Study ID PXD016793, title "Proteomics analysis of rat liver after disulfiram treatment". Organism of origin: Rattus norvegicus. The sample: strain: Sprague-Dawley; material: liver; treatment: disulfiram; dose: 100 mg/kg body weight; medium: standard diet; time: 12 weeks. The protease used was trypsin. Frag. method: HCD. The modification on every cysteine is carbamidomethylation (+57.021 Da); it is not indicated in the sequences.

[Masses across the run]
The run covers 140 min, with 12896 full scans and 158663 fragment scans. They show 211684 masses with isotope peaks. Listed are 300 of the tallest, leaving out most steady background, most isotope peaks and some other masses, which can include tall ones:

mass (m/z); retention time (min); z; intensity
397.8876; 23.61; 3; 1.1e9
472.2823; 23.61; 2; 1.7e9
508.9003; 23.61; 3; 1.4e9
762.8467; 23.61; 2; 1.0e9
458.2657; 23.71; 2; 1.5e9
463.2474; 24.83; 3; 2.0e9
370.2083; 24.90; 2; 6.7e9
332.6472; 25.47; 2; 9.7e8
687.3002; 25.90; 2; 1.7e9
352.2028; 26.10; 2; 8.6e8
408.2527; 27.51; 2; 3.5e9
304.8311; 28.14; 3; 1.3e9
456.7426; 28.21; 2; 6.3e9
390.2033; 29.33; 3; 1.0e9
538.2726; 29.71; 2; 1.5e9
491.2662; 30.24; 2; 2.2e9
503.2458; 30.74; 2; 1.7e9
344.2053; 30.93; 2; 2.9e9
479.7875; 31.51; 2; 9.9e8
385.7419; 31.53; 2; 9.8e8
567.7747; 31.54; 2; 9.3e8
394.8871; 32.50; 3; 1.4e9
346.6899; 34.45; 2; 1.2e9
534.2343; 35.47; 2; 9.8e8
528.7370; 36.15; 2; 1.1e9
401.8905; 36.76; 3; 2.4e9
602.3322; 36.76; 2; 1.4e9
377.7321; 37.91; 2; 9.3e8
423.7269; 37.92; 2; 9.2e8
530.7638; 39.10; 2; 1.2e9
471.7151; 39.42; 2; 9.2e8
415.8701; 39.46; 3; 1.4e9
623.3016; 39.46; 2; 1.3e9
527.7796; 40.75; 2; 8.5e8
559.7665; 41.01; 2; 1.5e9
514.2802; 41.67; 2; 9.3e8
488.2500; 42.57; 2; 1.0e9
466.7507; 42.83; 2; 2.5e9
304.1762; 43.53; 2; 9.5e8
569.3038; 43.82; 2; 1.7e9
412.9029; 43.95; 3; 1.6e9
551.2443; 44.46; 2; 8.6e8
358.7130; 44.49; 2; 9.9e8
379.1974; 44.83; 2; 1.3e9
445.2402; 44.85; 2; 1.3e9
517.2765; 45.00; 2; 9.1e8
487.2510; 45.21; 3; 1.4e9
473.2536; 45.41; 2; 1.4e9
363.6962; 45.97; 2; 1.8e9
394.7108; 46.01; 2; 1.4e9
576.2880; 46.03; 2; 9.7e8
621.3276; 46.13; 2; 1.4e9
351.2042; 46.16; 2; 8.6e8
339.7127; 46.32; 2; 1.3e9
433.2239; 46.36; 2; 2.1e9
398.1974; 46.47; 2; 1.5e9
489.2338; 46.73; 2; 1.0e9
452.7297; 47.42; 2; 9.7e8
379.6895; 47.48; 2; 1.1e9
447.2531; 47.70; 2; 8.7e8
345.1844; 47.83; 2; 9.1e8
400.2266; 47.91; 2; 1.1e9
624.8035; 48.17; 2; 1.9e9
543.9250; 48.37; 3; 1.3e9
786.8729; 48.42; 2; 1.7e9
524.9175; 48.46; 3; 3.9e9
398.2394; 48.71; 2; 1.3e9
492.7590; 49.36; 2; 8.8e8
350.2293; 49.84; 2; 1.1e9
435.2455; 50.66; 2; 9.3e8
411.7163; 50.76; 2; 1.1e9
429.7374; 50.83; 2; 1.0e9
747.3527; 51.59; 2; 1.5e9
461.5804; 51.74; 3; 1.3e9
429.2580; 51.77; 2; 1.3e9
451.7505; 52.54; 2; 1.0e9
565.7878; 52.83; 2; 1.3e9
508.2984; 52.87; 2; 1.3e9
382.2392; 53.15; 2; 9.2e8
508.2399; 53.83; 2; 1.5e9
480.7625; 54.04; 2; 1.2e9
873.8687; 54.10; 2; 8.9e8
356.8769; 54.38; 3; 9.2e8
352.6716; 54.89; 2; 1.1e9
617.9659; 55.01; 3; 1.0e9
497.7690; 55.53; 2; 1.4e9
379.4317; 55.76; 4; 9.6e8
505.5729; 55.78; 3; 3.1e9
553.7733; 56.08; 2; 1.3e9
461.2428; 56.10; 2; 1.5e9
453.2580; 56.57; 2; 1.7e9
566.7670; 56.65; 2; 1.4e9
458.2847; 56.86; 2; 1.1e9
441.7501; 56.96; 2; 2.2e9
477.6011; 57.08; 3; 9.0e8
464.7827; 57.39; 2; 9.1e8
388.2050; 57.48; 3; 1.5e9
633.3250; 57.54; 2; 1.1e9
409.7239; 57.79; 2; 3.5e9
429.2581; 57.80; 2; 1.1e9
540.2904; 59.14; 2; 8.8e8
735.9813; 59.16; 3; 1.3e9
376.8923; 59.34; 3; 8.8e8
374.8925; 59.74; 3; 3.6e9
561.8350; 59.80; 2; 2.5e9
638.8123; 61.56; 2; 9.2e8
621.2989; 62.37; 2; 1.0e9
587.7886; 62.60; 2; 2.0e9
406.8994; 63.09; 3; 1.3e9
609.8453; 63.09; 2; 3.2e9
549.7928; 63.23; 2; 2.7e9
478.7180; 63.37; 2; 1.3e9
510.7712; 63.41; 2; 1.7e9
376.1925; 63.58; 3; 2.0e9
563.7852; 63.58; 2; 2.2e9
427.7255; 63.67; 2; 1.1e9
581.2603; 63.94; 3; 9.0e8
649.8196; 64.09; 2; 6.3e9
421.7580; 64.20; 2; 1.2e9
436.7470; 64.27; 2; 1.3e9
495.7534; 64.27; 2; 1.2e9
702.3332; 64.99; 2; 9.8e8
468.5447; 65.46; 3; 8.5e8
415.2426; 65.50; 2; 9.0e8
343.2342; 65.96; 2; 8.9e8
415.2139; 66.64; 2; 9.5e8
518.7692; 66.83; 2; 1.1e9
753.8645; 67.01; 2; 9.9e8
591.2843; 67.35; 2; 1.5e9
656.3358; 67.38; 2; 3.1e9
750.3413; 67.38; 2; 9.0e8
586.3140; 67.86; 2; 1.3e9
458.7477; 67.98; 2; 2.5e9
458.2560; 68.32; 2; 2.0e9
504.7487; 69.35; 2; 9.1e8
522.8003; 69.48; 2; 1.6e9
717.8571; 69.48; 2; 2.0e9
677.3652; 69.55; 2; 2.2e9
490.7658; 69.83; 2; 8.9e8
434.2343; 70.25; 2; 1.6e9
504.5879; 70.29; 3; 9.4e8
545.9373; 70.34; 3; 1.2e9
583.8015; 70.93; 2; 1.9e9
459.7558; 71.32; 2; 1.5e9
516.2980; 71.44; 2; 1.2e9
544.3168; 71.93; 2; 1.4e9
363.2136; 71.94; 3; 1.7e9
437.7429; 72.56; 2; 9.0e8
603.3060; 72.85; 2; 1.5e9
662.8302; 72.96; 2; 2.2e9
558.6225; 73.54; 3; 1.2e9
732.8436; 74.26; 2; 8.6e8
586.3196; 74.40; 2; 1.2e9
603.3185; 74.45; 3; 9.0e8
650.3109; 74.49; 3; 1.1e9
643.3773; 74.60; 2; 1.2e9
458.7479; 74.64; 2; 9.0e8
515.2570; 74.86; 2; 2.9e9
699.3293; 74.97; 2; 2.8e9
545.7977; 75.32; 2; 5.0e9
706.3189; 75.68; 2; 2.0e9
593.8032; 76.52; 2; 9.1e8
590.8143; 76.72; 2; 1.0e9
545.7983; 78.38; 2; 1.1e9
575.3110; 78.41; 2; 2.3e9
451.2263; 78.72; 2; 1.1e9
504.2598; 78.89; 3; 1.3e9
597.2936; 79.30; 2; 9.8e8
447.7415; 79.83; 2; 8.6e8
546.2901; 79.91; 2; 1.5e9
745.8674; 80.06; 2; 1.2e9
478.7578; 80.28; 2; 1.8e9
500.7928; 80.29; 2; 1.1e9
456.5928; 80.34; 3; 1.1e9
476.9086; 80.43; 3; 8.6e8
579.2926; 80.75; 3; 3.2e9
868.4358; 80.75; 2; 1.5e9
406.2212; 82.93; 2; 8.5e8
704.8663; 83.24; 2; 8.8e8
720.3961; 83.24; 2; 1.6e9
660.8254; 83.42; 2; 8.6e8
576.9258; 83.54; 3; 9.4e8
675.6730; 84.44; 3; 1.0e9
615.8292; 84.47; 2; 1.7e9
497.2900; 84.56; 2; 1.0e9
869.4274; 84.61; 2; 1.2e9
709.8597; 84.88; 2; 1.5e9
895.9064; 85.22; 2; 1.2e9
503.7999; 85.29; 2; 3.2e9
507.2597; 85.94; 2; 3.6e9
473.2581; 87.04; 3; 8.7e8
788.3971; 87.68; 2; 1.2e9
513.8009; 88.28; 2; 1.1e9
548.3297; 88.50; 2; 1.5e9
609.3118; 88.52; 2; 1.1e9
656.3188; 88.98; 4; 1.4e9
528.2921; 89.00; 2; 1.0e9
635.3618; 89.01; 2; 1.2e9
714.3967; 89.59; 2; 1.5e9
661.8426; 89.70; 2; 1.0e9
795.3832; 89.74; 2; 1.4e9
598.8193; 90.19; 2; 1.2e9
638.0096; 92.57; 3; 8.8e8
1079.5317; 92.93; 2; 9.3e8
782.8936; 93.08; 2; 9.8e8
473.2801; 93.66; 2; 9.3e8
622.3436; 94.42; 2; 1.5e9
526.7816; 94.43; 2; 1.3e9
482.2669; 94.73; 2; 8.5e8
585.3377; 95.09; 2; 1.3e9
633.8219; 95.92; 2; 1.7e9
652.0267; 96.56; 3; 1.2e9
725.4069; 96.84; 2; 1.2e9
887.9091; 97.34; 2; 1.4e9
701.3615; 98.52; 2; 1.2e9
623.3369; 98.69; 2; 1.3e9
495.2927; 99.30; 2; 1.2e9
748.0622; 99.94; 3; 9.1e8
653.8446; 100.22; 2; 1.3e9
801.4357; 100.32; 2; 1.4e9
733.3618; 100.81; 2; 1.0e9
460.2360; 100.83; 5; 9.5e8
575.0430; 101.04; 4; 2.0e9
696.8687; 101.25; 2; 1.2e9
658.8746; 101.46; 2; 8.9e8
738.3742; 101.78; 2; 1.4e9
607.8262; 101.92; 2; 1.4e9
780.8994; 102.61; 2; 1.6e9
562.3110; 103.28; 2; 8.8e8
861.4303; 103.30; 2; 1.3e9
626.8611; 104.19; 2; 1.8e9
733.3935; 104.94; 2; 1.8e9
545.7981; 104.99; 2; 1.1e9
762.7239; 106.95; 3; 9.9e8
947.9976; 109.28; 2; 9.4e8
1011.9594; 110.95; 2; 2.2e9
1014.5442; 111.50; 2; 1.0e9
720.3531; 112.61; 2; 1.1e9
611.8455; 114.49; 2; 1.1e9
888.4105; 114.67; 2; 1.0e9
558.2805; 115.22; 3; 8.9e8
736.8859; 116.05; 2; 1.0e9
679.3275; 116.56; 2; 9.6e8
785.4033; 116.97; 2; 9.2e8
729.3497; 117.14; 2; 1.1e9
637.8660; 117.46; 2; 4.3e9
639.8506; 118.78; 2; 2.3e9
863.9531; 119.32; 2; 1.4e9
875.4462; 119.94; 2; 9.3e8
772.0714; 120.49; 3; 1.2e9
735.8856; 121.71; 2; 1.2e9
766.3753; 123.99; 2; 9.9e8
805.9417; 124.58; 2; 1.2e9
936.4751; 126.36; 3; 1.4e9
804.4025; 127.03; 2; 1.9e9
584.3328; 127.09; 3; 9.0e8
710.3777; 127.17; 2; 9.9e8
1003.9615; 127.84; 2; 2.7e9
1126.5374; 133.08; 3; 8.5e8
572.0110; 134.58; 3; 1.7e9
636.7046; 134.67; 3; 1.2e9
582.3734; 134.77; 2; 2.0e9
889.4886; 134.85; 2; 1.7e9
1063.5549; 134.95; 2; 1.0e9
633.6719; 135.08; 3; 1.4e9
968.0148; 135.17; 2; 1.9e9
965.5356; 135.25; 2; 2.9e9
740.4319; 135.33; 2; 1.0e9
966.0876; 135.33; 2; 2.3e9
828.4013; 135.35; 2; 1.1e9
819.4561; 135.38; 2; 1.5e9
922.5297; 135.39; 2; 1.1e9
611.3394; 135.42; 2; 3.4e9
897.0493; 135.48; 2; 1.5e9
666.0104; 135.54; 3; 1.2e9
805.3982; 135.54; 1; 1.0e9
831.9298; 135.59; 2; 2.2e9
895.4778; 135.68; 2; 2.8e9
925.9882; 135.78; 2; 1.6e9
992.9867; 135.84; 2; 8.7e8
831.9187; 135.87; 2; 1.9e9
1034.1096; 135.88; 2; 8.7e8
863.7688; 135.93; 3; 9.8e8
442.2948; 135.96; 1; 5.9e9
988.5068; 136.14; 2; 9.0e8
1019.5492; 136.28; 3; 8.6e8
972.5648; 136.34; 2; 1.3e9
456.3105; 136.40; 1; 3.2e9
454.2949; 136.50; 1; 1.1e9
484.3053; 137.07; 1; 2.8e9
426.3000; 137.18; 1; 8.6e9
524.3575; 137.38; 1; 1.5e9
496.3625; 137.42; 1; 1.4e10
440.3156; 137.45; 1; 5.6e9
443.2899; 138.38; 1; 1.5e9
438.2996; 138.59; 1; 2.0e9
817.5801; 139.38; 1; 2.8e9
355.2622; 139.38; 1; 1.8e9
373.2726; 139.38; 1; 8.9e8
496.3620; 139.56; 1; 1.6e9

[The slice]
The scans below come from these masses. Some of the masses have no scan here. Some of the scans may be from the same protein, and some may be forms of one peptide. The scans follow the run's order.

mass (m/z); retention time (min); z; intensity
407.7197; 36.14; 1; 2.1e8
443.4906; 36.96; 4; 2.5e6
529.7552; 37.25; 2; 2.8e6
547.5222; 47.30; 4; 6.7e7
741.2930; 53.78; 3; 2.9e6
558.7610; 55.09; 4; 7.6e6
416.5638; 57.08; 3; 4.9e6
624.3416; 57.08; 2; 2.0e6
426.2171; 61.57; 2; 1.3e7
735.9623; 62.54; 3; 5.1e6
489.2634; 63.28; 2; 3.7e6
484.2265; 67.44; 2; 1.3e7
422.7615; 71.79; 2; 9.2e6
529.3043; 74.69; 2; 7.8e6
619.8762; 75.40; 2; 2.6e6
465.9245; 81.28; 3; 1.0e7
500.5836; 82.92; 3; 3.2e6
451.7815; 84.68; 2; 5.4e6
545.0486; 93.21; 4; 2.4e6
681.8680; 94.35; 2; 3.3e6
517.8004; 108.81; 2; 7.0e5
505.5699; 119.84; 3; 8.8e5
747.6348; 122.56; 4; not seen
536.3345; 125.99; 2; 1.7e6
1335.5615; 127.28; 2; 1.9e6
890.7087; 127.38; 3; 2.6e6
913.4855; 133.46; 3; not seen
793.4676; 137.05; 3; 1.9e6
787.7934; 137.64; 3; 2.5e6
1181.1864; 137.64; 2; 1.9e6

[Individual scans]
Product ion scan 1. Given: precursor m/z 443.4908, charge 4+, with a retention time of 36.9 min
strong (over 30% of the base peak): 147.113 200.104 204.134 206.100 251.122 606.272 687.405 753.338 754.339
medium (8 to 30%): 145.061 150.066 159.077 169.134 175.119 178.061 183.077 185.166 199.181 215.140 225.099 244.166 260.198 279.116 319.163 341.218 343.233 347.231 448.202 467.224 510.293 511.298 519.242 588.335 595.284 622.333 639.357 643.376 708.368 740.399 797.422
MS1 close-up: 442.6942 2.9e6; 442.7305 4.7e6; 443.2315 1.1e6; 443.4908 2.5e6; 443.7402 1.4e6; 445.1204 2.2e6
Peak assignments:
y1: 147.113
y3: 343.233
b5: 588.335
y5-NH3: 511.298
y6-NH3: 639.357
a2: 199.181
Proposed sequence: ILSHHYNHLQGQPVK (0.60)
From: Myb-binding protein 1A (Mybbp1a, O35821), if the peptide is right

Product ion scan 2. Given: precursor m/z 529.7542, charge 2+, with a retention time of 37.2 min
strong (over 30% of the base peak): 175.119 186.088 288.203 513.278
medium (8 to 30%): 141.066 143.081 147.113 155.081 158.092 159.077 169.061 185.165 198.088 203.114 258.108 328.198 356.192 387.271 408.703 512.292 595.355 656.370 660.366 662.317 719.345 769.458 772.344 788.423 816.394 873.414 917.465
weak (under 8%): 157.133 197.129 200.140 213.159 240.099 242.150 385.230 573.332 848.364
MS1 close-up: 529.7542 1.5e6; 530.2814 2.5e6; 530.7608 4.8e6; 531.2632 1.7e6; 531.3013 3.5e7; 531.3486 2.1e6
Peak assignments:
y1: 147.113
y7: 662.317
y8: 719.345
y9: 816.394
y9^2: 408.703
y10: 873.414
b3: 186.088
a3: 158.092
Proposed sequence: GGAGPGGTGGGWK (0.90)
From: Golgi apparatus protein 1 (Glg1, Q62638)

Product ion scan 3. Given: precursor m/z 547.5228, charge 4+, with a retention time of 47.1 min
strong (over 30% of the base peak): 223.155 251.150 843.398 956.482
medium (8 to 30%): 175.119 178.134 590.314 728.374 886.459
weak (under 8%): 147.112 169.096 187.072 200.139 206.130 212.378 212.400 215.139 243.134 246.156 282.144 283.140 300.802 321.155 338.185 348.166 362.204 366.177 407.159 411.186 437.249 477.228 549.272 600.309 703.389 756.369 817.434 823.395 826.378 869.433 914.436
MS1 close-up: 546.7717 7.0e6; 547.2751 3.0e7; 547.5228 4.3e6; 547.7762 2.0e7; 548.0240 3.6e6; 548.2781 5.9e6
Peak assignments: nothing assigned
Proposed sequence: no reliable match
Several fragments fit a peptide of similar m/z: HIDGAYVYR (2+, m/z 547.27): y1 175.119, b2 251.150, y2 338.185, b3 366.177, y3 437.249, y6 728.374, b7 756.369, y7 843.398, y8 956.482

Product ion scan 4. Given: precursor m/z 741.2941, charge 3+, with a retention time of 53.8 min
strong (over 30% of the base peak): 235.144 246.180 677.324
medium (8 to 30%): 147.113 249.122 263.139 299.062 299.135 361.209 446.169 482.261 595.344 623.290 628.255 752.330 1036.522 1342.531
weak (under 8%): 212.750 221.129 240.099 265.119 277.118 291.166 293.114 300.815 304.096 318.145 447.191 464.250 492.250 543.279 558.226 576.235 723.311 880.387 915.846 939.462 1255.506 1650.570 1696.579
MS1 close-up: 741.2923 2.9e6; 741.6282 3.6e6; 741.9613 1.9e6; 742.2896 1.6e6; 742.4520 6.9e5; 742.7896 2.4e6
Peak assignments:
y1: 147.113
y2: 246.180
y3: 361.209
y4: 492.250
y5: 623.290
y6: 752.330
y7: 880.387
y10: 1255.506
y10^2: 628.255
y11: 1342.531
y15^2: 915.846
b2: 263.139
y9-NH3^2: 576.235
a2: 235.144
int YE-CO: 265.119
int YE: 293.114
Proposed sequence: VYEGM[Oxidation]M[Oxidation]HSSCQQEMMDVK (0.99)
From: Acyl-protein thioesterase 1 (Lypla1, P70470)

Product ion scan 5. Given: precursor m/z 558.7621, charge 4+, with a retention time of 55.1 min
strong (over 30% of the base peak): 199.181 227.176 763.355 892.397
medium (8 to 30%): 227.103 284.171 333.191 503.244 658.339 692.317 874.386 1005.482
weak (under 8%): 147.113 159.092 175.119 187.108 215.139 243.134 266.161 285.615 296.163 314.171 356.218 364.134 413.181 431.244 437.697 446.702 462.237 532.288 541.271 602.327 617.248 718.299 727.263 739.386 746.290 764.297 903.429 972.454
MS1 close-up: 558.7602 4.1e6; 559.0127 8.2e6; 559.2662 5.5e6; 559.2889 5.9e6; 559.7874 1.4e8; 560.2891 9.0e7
Peak assignments:
y1: 175.119
y5: 602.327
y6: 739.386
b5: 727.263
b5^2: 364.134
Proposed sequence: HYCHEVEPGAEALHAQVER (0.60)
From: Myb-binding protein 1A (Mybbp1a, O35821), if the peptide is right

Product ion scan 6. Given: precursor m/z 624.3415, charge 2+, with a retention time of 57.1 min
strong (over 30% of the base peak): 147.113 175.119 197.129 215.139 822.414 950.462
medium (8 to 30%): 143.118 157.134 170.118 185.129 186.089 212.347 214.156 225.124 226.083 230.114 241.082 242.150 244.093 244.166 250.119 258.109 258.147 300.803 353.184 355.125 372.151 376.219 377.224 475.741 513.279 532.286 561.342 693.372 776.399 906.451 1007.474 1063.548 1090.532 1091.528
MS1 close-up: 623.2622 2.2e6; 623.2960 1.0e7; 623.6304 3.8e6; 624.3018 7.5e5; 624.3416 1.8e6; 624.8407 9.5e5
Peak assignments:
y1: 175.119
y5: 693.372
y6: 822.414
y7: 950.462
y7^2: 475.741
y8: 1063.548
y8^2: 532.286
b2: 185.129
a2: 157.134
int QEN: 372.151
Proposed sequence: LALQENKFER (0.99)
From: Myb-binding protein 1A (Mybbp1a, O35821)

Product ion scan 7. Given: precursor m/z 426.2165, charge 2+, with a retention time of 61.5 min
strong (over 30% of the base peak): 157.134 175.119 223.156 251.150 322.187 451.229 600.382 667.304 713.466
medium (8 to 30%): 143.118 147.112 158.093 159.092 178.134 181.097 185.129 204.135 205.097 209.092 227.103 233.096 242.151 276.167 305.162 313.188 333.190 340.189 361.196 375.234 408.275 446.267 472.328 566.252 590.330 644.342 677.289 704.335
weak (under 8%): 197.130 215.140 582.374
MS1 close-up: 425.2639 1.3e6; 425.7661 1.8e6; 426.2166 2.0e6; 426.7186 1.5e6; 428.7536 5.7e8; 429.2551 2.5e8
Peak assignments:
y1: 175.119
y2: 322.187
y3: 451.229
y4: 566.252
y5: 667.304
b2: 185.129
y1-NH3: 158.093
y2-NH3: 305.162
a2: 157.134
Proposed sequence: ALTDEFR (0.99)
From: Acyl-CoA (8-3)-desaturase (Fads1, Q920R3)

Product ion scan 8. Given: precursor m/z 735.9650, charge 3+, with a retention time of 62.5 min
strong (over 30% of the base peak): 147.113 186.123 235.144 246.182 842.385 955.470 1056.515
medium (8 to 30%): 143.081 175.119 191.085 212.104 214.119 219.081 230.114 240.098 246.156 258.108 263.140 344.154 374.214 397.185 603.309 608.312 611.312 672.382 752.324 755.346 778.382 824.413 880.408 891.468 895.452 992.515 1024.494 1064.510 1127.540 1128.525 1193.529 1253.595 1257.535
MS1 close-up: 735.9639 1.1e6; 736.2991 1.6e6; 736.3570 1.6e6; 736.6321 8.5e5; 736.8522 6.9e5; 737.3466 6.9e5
Peak assignments:
y1: 147.113
y2: 246.182
y6: 752.324
b2: 263.140
a2: 235.144
Proposed sequence: VYEGMM[Oxidation]HSSCQQEMMDVK (0.30) / VYEGM[Oxidation]MHSSCQQEMMDVK (0.25)
The site of the modification is ambiguous.
From: Acyl-protein thioesterase 1 (Lypla1, P70470), if the peptide is right

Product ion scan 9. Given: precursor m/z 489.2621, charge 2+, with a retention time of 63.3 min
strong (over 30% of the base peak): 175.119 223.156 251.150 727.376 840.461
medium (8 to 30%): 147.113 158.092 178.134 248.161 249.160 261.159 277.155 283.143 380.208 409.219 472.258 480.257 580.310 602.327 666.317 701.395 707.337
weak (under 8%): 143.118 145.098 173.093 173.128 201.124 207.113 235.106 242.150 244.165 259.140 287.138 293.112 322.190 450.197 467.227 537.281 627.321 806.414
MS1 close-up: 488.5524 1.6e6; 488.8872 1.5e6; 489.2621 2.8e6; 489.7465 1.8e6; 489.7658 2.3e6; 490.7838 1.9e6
Peak assignments:
y1: 175.119
y3: 467.227
y4: 580.310
y5: 727.376
y6: 840.461
b2: 251.150
y1-NH3: 158.092
y2-NH3: 287.138
y3-NH3: 450.197
b3-H2O: 380.208
a2: 223.156
p-H2O^2: 480.257
int LY-CO: 249.160
int IF: 261.159
int LY: 277.155
int YE: 293.112
Proposed sequence: HIFLYER (0.99)
From: GTPase IMAP family member GIMD1 (Gimd1, B0BMZ3)

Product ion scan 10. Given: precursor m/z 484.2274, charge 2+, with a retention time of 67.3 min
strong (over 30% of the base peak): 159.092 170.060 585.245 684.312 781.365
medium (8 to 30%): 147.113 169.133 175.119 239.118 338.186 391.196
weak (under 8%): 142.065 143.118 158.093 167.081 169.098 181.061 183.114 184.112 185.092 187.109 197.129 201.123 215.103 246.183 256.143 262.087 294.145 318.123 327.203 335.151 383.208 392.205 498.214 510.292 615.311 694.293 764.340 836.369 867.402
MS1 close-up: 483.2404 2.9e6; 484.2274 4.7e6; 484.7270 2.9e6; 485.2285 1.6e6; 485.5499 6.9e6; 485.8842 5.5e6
Peak assignments:
y1: 175.119
y2: 335.151
y3: 498.214
y4: 585.245
y5: 684.312
y6: 781.365
b3: 383.208
y1-NH3: 158.093
y2-NH3: 318.123
y6-NH3: 764.340
a2: 256.143
int VS-H2O: 169.098
int PV-CO: 169.133
int VS: 187.109
int PV: 197.129
imm(W): 159.092
Proposed sequence: WPVSYCR (0.99)
From: Saccharopine dehydrogenase-like oxidoreductase (Sccpdh, Q6AY30)

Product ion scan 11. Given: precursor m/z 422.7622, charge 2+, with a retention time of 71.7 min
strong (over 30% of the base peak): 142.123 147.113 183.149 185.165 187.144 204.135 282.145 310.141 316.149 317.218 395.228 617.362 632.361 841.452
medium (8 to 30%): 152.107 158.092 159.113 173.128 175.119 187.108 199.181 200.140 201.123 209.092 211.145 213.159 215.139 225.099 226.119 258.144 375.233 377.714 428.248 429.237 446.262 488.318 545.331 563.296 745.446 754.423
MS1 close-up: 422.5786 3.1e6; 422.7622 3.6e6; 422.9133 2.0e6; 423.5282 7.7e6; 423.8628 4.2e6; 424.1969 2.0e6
Peak assignments:
y1: 147.113
y2: 204.135
y3: 317.218
y4: 446.262
y5: 545.331
y6: 632.361
y7: 745.446
b2: 213.159
y2-NH3: 187.108
y4-H2O: 428.248
y4-NH3: 429.237
a2: 185.165
int SVE: 316.149
Proposed sequence: VLSVELGK (0.99)
From: Acyl-CoA (8-3)-desaturase (Fads1, Q920R3)
Probable second peptide in the scan: LTPLSHEIISR (3+, m/z 422.58): y1 175.119, b2 215.139, y3 375.233, y4 488.318, y5 617.362, y6 754.423, y7 841.452

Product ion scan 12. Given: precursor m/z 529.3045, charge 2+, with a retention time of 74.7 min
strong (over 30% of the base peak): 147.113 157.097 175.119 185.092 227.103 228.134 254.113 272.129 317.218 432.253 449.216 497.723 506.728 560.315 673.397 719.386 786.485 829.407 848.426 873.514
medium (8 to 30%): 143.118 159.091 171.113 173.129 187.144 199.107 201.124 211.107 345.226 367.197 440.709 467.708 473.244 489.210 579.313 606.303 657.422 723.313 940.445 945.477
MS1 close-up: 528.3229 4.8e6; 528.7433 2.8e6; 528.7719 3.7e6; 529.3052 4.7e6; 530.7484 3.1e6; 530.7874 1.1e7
Peak assignments:
y1: 175.119
y3: 345.226
y4: 432.253
y5: 560.315
y6: 673.397
y7: 786.485
y8: 873.514
b2: 185.092
b3: 272.129
b3-H2O: 254.113
b4-H2O: 367.197
a2: 157.097
int GI-CO: 143.118
int GI: 171.113
int SL-CO: 173.129
int SL: 201.124
Proposed sequence: SPSLLQSGIR (0.99)
From: Myb-binding protein 1A (Mybbp1a, O35821)
Probable second peptide in the scan: IPEIQATMR (2+, m/z 529.79): y5 606.303, y6 719.386, y7 848.426, y8 945.477

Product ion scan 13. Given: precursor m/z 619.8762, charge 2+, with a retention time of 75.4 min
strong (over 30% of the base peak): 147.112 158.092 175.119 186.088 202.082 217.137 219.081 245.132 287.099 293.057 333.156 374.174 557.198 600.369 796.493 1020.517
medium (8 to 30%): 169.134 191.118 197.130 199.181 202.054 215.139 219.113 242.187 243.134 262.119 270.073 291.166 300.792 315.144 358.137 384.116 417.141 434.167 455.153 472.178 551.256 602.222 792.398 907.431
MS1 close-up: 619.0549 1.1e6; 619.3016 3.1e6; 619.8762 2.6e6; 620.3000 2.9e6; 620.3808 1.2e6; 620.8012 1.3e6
Peak assignments:
y1: 147.112
y3: 291.166
y6: 600.369
y8: 796.493
b2: 202.082
Proposed sequence: SNLKPVPVIGSK (0.60)
From: Saccharopine dehydrogenase-like oxidoreductase (Sccpdh, Q6AY30), if the peptide is right

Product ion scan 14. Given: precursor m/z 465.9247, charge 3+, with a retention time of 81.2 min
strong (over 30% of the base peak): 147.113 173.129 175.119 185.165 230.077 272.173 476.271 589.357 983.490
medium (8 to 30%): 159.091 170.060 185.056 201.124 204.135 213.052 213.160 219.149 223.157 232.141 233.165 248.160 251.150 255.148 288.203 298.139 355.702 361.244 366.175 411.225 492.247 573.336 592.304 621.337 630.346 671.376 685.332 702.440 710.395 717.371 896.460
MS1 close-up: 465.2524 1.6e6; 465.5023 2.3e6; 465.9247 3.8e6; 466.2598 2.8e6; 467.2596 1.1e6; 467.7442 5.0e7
Peak assignments:
y1: 147.113
y9: 896.460
y10: 983.490
y10^2: 492.247
b7: 671.376
Proposed sequence: VVTISGNGSIHSPK (0.75)
From: Platelet-derived growth factor C (Pdgfc, Q9EQX6), if the peptide is right

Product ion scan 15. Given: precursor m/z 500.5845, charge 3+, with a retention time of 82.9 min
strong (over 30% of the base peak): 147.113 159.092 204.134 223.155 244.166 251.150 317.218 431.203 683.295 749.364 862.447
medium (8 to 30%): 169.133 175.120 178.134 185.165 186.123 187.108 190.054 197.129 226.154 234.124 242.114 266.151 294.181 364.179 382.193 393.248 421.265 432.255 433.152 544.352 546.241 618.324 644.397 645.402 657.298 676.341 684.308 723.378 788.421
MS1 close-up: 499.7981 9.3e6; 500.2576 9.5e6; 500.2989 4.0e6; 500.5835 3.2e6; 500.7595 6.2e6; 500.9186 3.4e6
Peak assignments: nothing assigned
Proposed sequence: no peptide assigned
Several fragments fit a peptide of similar m/z: HLMWDLGK (2+, m/z 500.26): y1 147.113, y2 204.134, b2 251.150, y3 317.218, b3 382.193, y5 618.324, b5 683.295, y6 749.364, y7 862.447

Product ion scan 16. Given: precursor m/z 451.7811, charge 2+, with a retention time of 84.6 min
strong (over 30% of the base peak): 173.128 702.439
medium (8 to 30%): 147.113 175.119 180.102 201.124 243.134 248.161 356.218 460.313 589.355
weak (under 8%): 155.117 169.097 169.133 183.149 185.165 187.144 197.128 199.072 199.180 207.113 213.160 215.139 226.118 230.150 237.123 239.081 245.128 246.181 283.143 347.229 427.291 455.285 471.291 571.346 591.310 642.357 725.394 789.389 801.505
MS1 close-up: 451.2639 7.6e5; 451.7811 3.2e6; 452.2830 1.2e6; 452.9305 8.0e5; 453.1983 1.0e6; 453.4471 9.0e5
Peak assignments:
y1: 147.113
y2: 248.161
y3: 347.229
y4: 460.313
y5: 589.355
y6: 702.439
y7: 801.505
b2: 201.124
y2-H2O: 230.150
y5-H2O: 571.346
a2: 173.128
int VL-CO: 185.165
int VL: 213.160
int LE-CO: 215.139
int LE: 243.134
int LEL: 356.218
int VLEL: 455.285
Proposed sequence: TVLELVTK (0.99)
From: 2 ' -5 ' oligoadenylate synthetase 1F (Oas1f, Q5MYW8)

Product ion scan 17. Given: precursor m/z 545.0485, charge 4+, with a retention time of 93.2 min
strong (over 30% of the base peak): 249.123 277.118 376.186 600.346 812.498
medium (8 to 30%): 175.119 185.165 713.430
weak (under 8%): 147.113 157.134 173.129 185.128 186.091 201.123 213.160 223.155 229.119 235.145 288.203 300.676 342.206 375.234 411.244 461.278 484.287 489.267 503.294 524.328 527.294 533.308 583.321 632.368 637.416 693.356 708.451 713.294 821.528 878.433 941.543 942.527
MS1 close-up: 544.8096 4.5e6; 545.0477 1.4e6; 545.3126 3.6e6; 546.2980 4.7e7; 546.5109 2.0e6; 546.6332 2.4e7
Peak assignments:
y1: 175.119
y3: 411.244
y4: 524.328
y5: 637.416
y6: 708.451
y7: 821.528
b2: 185.128
a2: 157.134
Proposed sequence: ALEHHFGQEGLHLALLVHR (0.90)
From: GTPase IMAP family member GIMD1 (Gimd1, B0BMZ3)

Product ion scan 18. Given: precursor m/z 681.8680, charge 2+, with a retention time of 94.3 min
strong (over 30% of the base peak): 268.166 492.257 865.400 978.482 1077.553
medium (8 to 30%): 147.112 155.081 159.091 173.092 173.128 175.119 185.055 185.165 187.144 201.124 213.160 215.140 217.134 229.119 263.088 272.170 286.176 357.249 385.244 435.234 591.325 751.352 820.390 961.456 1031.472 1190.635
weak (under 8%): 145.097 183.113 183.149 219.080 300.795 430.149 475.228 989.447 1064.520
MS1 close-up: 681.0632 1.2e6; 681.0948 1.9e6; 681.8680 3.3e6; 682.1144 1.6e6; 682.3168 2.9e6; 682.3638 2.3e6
Peak assignments:
y1: 175.119
y3: 435.234
y4: 492.257
y5: 591.325
y6: 751.352
y7: 865.400
y8: 978.482
y9: 1077.553
y10: 1190.635
b2: 173.092
b3: 286.176
b4: 385.244
y4-NH3: 475.228
y8-NH3: 961.456
b2-H2O: 155.081
b3-H2O: 268.166
a2: 145.097
a4: 357.249
int LV-CO: 185.165
int TL-CO: 187.144
int LV: 213.160
int TL: 215.140
Proposed sequence: ATLVLNCVGPYR (0.90)
From: Saccharopine dehydrogenase-like oxidoreductase (Sccpdh, Q6AY30)

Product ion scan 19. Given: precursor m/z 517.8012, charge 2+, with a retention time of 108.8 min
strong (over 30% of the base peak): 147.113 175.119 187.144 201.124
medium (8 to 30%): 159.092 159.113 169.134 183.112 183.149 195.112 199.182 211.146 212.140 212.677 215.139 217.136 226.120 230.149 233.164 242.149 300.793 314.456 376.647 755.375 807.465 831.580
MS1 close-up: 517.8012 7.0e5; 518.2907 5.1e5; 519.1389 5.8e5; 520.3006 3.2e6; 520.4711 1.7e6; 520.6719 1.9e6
Peak assignments: nothing assigned
Proposed sequence: no peptide assigned

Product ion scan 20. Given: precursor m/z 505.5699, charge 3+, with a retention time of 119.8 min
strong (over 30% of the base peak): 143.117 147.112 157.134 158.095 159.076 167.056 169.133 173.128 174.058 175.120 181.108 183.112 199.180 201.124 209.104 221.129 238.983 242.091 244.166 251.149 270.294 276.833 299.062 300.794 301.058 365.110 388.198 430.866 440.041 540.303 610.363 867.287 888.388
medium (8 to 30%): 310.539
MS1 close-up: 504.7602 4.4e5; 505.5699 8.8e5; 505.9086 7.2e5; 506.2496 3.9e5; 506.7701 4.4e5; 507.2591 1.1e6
Peak assignments: nothing assigned
Proposed sequence: none found

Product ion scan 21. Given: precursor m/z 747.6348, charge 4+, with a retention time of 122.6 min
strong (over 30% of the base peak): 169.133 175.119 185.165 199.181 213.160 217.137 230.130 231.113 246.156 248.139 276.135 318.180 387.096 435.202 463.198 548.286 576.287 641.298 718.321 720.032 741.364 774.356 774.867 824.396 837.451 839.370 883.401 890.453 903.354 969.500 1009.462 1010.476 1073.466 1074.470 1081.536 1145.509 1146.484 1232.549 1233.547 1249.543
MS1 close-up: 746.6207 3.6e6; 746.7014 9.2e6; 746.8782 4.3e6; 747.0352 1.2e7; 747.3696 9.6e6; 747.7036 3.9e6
Peak assignments: nothing assigned
Proposed sequence: no confident match

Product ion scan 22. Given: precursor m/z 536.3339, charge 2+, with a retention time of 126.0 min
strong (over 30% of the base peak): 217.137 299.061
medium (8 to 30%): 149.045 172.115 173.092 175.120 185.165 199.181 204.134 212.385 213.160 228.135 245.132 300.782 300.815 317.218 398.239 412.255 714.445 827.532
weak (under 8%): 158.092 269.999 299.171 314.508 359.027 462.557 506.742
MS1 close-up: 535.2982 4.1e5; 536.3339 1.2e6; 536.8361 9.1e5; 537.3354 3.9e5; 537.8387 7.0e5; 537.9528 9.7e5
Peak assignments:
y2: 204.134
y3: 317.218
y7: 714.445
y8: 827.532
b2: 245.132
a2: 217.137
int VL-CO: 185.165
int VL: 213.160
int IN: 228.135
int NLA: 299.171
int NLAV: 398.239
int INLA: 412.255
Proposed sequence: MIINLAVLGK (0.90)
From: GTPase IMAP family member GIMD1 (Gimd1, B0BMZ3)

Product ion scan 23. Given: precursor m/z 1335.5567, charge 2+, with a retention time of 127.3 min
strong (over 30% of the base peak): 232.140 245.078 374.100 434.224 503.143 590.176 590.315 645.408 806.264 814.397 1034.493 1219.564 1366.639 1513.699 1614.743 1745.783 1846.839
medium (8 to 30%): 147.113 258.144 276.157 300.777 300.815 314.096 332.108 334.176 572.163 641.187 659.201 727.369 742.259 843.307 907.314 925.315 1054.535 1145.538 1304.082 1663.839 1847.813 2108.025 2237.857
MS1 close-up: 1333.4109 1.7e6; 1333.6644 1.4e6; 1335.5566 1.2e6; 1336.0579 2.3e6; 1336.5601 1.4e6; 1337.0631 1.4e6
Peak assignments:
y1: 147.113
y2: 276.157
y4: 434.224
y6: 590.315
y7: 727.369
y8: 814.397
y10: 1034.493
y12: 1219.564
y13: 1366.639
y14: 1513.699
y15: 1614.743
y16: 1745.783
y17: 1846.839
b3: 374.100
b4: 503.143
b5: 590.176
b8: 925.315
y2-H2O: 258.144
y11-NH3: 1145.538
b5-H2O: 572.163
b6-H2O: 659.201
b7-H2O: 806.264
b8-H2O: 907.314
int DE: 245.078
int DES-H2O: 314.096
int DES: 332.108
Proposed sequence: [Gln->pyro-Glu]-QM[Oxidation]DESSFTMTFFGQGYSHGVSAEK (0.99)
From: Saccharopine dehydrogenase-like oxidoreductase (Sccpdh, Q6AY30)

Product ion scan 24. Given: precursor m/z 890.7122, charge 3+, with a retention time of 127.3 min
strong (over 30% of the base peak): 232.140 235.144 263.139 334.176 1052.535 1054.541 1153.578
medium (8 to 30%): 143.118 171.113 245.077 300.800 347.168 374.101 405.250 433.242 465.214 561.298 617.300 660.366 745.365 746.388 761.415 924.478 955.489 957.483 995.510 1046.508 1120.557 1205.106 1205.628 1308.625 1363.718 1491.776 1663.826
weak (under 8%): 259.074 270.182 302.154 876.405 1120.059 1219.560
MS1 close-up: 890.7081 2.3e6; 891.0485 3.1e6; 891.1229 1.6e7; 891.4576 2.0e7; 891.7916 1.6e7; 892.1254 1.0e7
Peak assignments:
y12: 1219.560
b2: 259.074
b3: 374.101
Proposed sequence: [Gln->pyro-Glu]-QM[Oxidation]DESSFTMTFFGQGYSHGVSAEK (0.60)
From: Saccharopine dehydrogenase-like oxidoreductase (Sccpdh, Q6AY30), if the peptide is right
Probable second peptide in the scan: YVAVMPPHIGDQPLTGAYTVTLDGR (3+, m/z 891.12): y2 232.140, b2 263.139, b3 334.176, y3 347.168, b4 433.242, y5 561.298, y6 660.366, y7 761.415, y8 924.478, y9 995.510, y10 1052.535, y11 1153.578, y13 1363.718, y14 1491.776, y16 1663.826

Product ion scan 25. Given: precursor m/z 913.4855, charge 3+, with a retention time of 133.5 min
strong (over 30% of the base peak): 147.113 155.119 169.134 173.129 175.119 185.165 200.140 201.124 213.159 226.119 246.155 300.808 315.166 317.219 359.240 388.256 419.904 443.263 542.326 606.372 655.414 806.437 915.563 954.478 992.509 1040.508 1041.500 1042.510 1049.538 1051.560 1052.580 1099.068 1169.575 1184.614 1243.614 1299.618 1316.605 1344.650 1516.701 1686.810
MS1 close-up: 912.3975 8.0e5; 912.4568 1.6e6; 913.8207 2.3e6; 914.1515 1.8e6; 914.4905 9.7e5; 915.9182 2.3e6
Peak assignments:
y1: 147.113
y3: 317.219
y4: 388.256
y6: 606.372
y8: 806.437
y9: 992.509
y10: 1049.538
y12: 1243.614
y13: 1344.650
y15: 1516.701
y17: 1686.810
y20^2: 1042.510
y21^2: 1099.068
b2: 200.140
b5: 443.263
b6: 542.326
b7: 655.414
b9: 915.563
y11-NH3: 1169.575
int VI-CO: 185.165
int VI: 213.159
int ATAA: 315.166
Proposed sequence: KATAAVIFLHGLGDTGHGWAEAFAGIK (0.99)
From: Acyl-protein thioesterase 1 (Lypla1, P70470)

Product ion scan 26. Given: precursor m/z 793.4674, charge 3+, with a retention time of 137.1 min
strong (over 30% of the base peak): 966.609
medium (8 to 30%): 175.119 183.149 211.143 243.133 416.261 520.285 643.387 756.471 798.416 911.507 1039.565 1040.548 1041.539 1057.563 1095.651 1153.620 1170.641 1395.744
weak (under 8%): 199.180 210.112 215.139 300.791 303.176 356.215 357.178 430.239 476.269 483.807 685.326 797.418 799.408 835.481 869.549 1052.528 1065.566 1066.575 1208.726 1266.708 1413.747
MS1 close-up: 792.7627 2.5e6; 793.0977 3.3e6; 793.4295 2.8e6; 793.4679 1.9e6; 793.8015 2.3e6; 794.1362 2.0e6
Peak assignments:
y1: 175.119
y2: 303.176
y3: 416.261
y5: 643.387
y6: 756.471
y7: 869.549
y8: 966.609
y8^2: 483.807
y9: 1095.651
y10: 1208.726
b9: 1057.563
b10: 1170.641
b6-NH3: 685.326
b7-H2O: 797.418
b7-NH3: 798.416
b8-NH3: 911.507
b9-H2O: 1039.565
b9-NH3: 1040.548
b9-H2O^2: 520.285
b10-NH3: 1153.620
b11-NH3: 1266.708
b12-NH3: 1395.744
int PL-CO: 183.149
int PL: 211.143
int LE-CO: 215.139
int LE: 243.133
int ILE: 356.215
Proposed sequence: QPEHPLILELLEPLLNIIQR (0.99)
From: Myb-binding protein 1A (Mybbp1a, O35821)

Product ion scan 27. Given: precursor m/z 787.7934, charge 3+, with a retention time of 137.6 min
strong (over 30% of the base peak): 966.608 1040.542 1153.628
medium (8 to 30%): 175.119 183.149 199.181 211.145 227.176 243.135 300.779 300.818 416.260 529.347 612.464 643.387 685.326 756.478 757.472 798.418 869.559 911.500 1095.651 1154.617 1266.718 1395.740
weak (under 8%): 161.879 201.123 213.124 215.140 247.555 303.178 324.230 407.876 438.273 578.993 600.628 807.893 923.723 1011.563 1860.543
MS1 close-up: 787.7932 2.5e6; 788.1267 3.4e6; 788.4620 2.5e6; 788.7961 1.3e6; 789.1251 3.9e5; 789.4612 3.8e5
Relative to scan 26, this peptide measures about 17.02 Da lighter. The peaks in common include that scan's y1, y2, y3, y5, y6, y7, y8 and y9. Moved by the same mass: that scan's b9 to 1040.542, b10 to 1153.628.
Peak assignments:
y1: 175.119
y2: 303.178
y3: 416.260
y4: 529.347
y5: 643.387
y6: 756.478
y7: 869.559
y8: 966.608
y9: 1095.651
b6: 685.326
b7: 798.418
b8: 911.500
b9: 1040.542
b10: 1153.628
b11: 1266.718
b12: 1395.740
int PL-CO: 183.149
int LI-CO: 199.181
int PL: 211.145
int LE-CO: 215.140
int LI: 227.176
int LE: 243.135
int PLI: 324.230
int PLLN: 438.273
Proposed sequence: [Gln->pyro-Glu]-QPEHPLILELLEPLLNIIQR (0.99)
From: Myb-binding protein 1A (Mybbp1a, O35821)

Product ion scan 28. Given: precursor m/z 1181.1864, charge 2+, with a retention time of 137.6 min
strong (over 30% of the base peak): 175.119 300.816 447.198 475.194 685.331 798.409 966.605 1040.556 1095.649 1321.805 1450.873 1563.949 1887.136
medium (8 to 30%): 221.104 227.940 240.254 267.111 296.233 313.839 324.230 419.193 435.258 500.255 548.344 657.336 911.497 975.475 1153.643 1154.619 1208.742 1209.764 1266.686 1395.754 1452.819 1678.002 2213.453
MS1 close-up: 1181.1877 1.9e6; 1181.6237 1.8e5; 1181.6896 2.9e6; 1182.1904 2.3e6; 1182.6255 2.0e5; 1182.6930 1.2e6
The same neutral mass as scan 27, in a different charge state and at about the same time. Recurring here: that scan's b7, b8, b9, b10, b12, y1, y8 and y9.
Peak assignments:
y1: 175.119
y8: 966.605
y9: 1095.649
y10: 1208.742
y11: 1321.805
y12: 1450.873
y13: 1563.949
y16: 1887.136
b4: 475.194
b6: 685.331
b7: 798.409
b8: 911.497
b9: 1040.556
b10: 1153.643
b11: 1266.686
b12: 1395.754
a4: 447.198
a6: 657.336
int PLI: 324.230
Proposed sequence: [Gln->pyro-Glu]-QPEHPLILELLEPLLNIIQR (0.90)
From: Myb-binding protein 1A (Mybbp1a, O35821)

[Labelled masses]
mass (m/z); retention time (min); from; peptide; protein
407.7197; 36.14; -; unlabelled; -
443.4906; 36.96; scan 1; ILSHHYNHLQGQPVK (uncertain); Mybbp1a, if the peptide is right
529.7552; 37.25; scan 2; GGAGPGGTGGGWK; Glg1
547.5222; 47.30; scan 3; unlabelled; -
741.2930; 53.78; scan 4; VYEGM[Oxidation]M[Oxidation]HSSCQQEMMDVK; Lypla1
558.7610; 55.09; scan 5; HYCHEVEPGAEALHAQVER (uncertain); Mybbp1a, if the peptide is right
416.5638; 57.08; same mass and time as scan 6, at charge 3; LALQENKFER; Mybbp1a
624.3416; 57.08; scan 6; LALQENKFER; Mybbp1a
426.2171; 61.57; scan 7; ALTDEFR; Fads1
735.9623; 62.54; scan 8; VYEGMM[Oxidation]HSSCQQEMMDVK (only a guess); Lypla1, if the peptide is right
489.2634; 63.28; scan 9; HIFLYER; Gimd1
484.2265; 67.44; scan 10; WPVSYCR; Sccpdh
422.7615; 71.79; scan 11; VLSVELGK; Fads1
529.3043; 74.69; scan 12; SPSLLQSGIR; Mybbp1a
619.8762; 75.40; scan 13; SNLKPVPVIGSK (uncertain); Sccpdh, if the peptide is right
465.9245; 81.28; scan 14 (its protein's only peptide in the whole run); VVTISGNGSIHSPK (uncertain); Pdgfc, if the peptide is right (rests on one peptide)
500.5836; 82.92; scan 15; unlabelled; -
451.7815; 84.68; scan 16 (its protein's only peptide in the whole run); TVLELVTK; Oas1f (rests on one peptide)
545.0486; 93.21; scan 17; ALEHHFGQEGLHLALLVHR; Gimd1
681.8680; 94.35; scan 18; ATLVLNCVGPYR; Sccpdh
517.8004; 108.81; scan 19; unlabelled; -
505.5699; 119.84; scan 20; unlabelled; -
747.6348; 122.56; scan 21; unlabelled; -
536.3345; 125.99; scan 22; MIINLAVLGK; Gimd1
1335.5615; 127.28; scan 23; [Gln->pyro-Glu]-QM[Oxidation]DESSFTMTFFGQGYSHGVSAEK; Sccpdh
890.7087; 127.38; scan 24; [Gln->pyro-Glu]-QM[Oxidation]DESSFTMTFFGQGYSHGVSAEK (uncertain); Sccpdh, if the peptide is right
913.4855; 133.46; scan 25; KATAAVIFLHGLGDTGHGWAEAFAGIK; Lypla1
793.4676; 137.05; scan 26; QPEHPLILELLEPLLNIIQR; Mybbp1a
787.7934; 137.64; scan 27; [Gln->pyro-Glu]-QPEHPLILELLEPLLNIIQR; Mybbp1a
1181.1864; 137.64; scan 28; [Gln->pyro-Glu]-QPEHPLILELLEPLLNIIQR; Mybbp1a

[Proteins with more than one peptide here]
- Scans 4 and 25: 2 peptides of Acyl-protein thioesterase 1 (Lypla1, P70470). These scans cover residues 19-45 and 202-219 of its 230 residues. Scan 8 may belong here too.
- Scans 6, 12, 26, 27 and 28: 3 peptides of Myb-binding protein 1A (Mybbp1a, O35821). These scans cover residues 272-281, 836-855 and 1323-1332 of its 1344 residues. Scans 1 and 5 may belong here too.
- Scans 7 and 11: 2 peptides of Acyl-CoA (8-3)-desaturase (Fads1, Q920R3). These scans cover residues 110-116 and 247-254 of its 447 residues.
- Scans 9, 17 and 22: 3 peptides of GTPase IMAP family member GIMD1 (Gimd1, B0BMZ3). These scans cover residues 6-15, 94-112 and 180-186 of its 216 residues.
- Scans 10, 18 and 23: 3 peptides of Saccharopine dehydrogenase-like oxidoreductase (Sccpdh, Q6AY30). These scans cover residues 92-103, 233-239 and 330-353 of its 429 residues. Scans 13 and 24 may belong here too.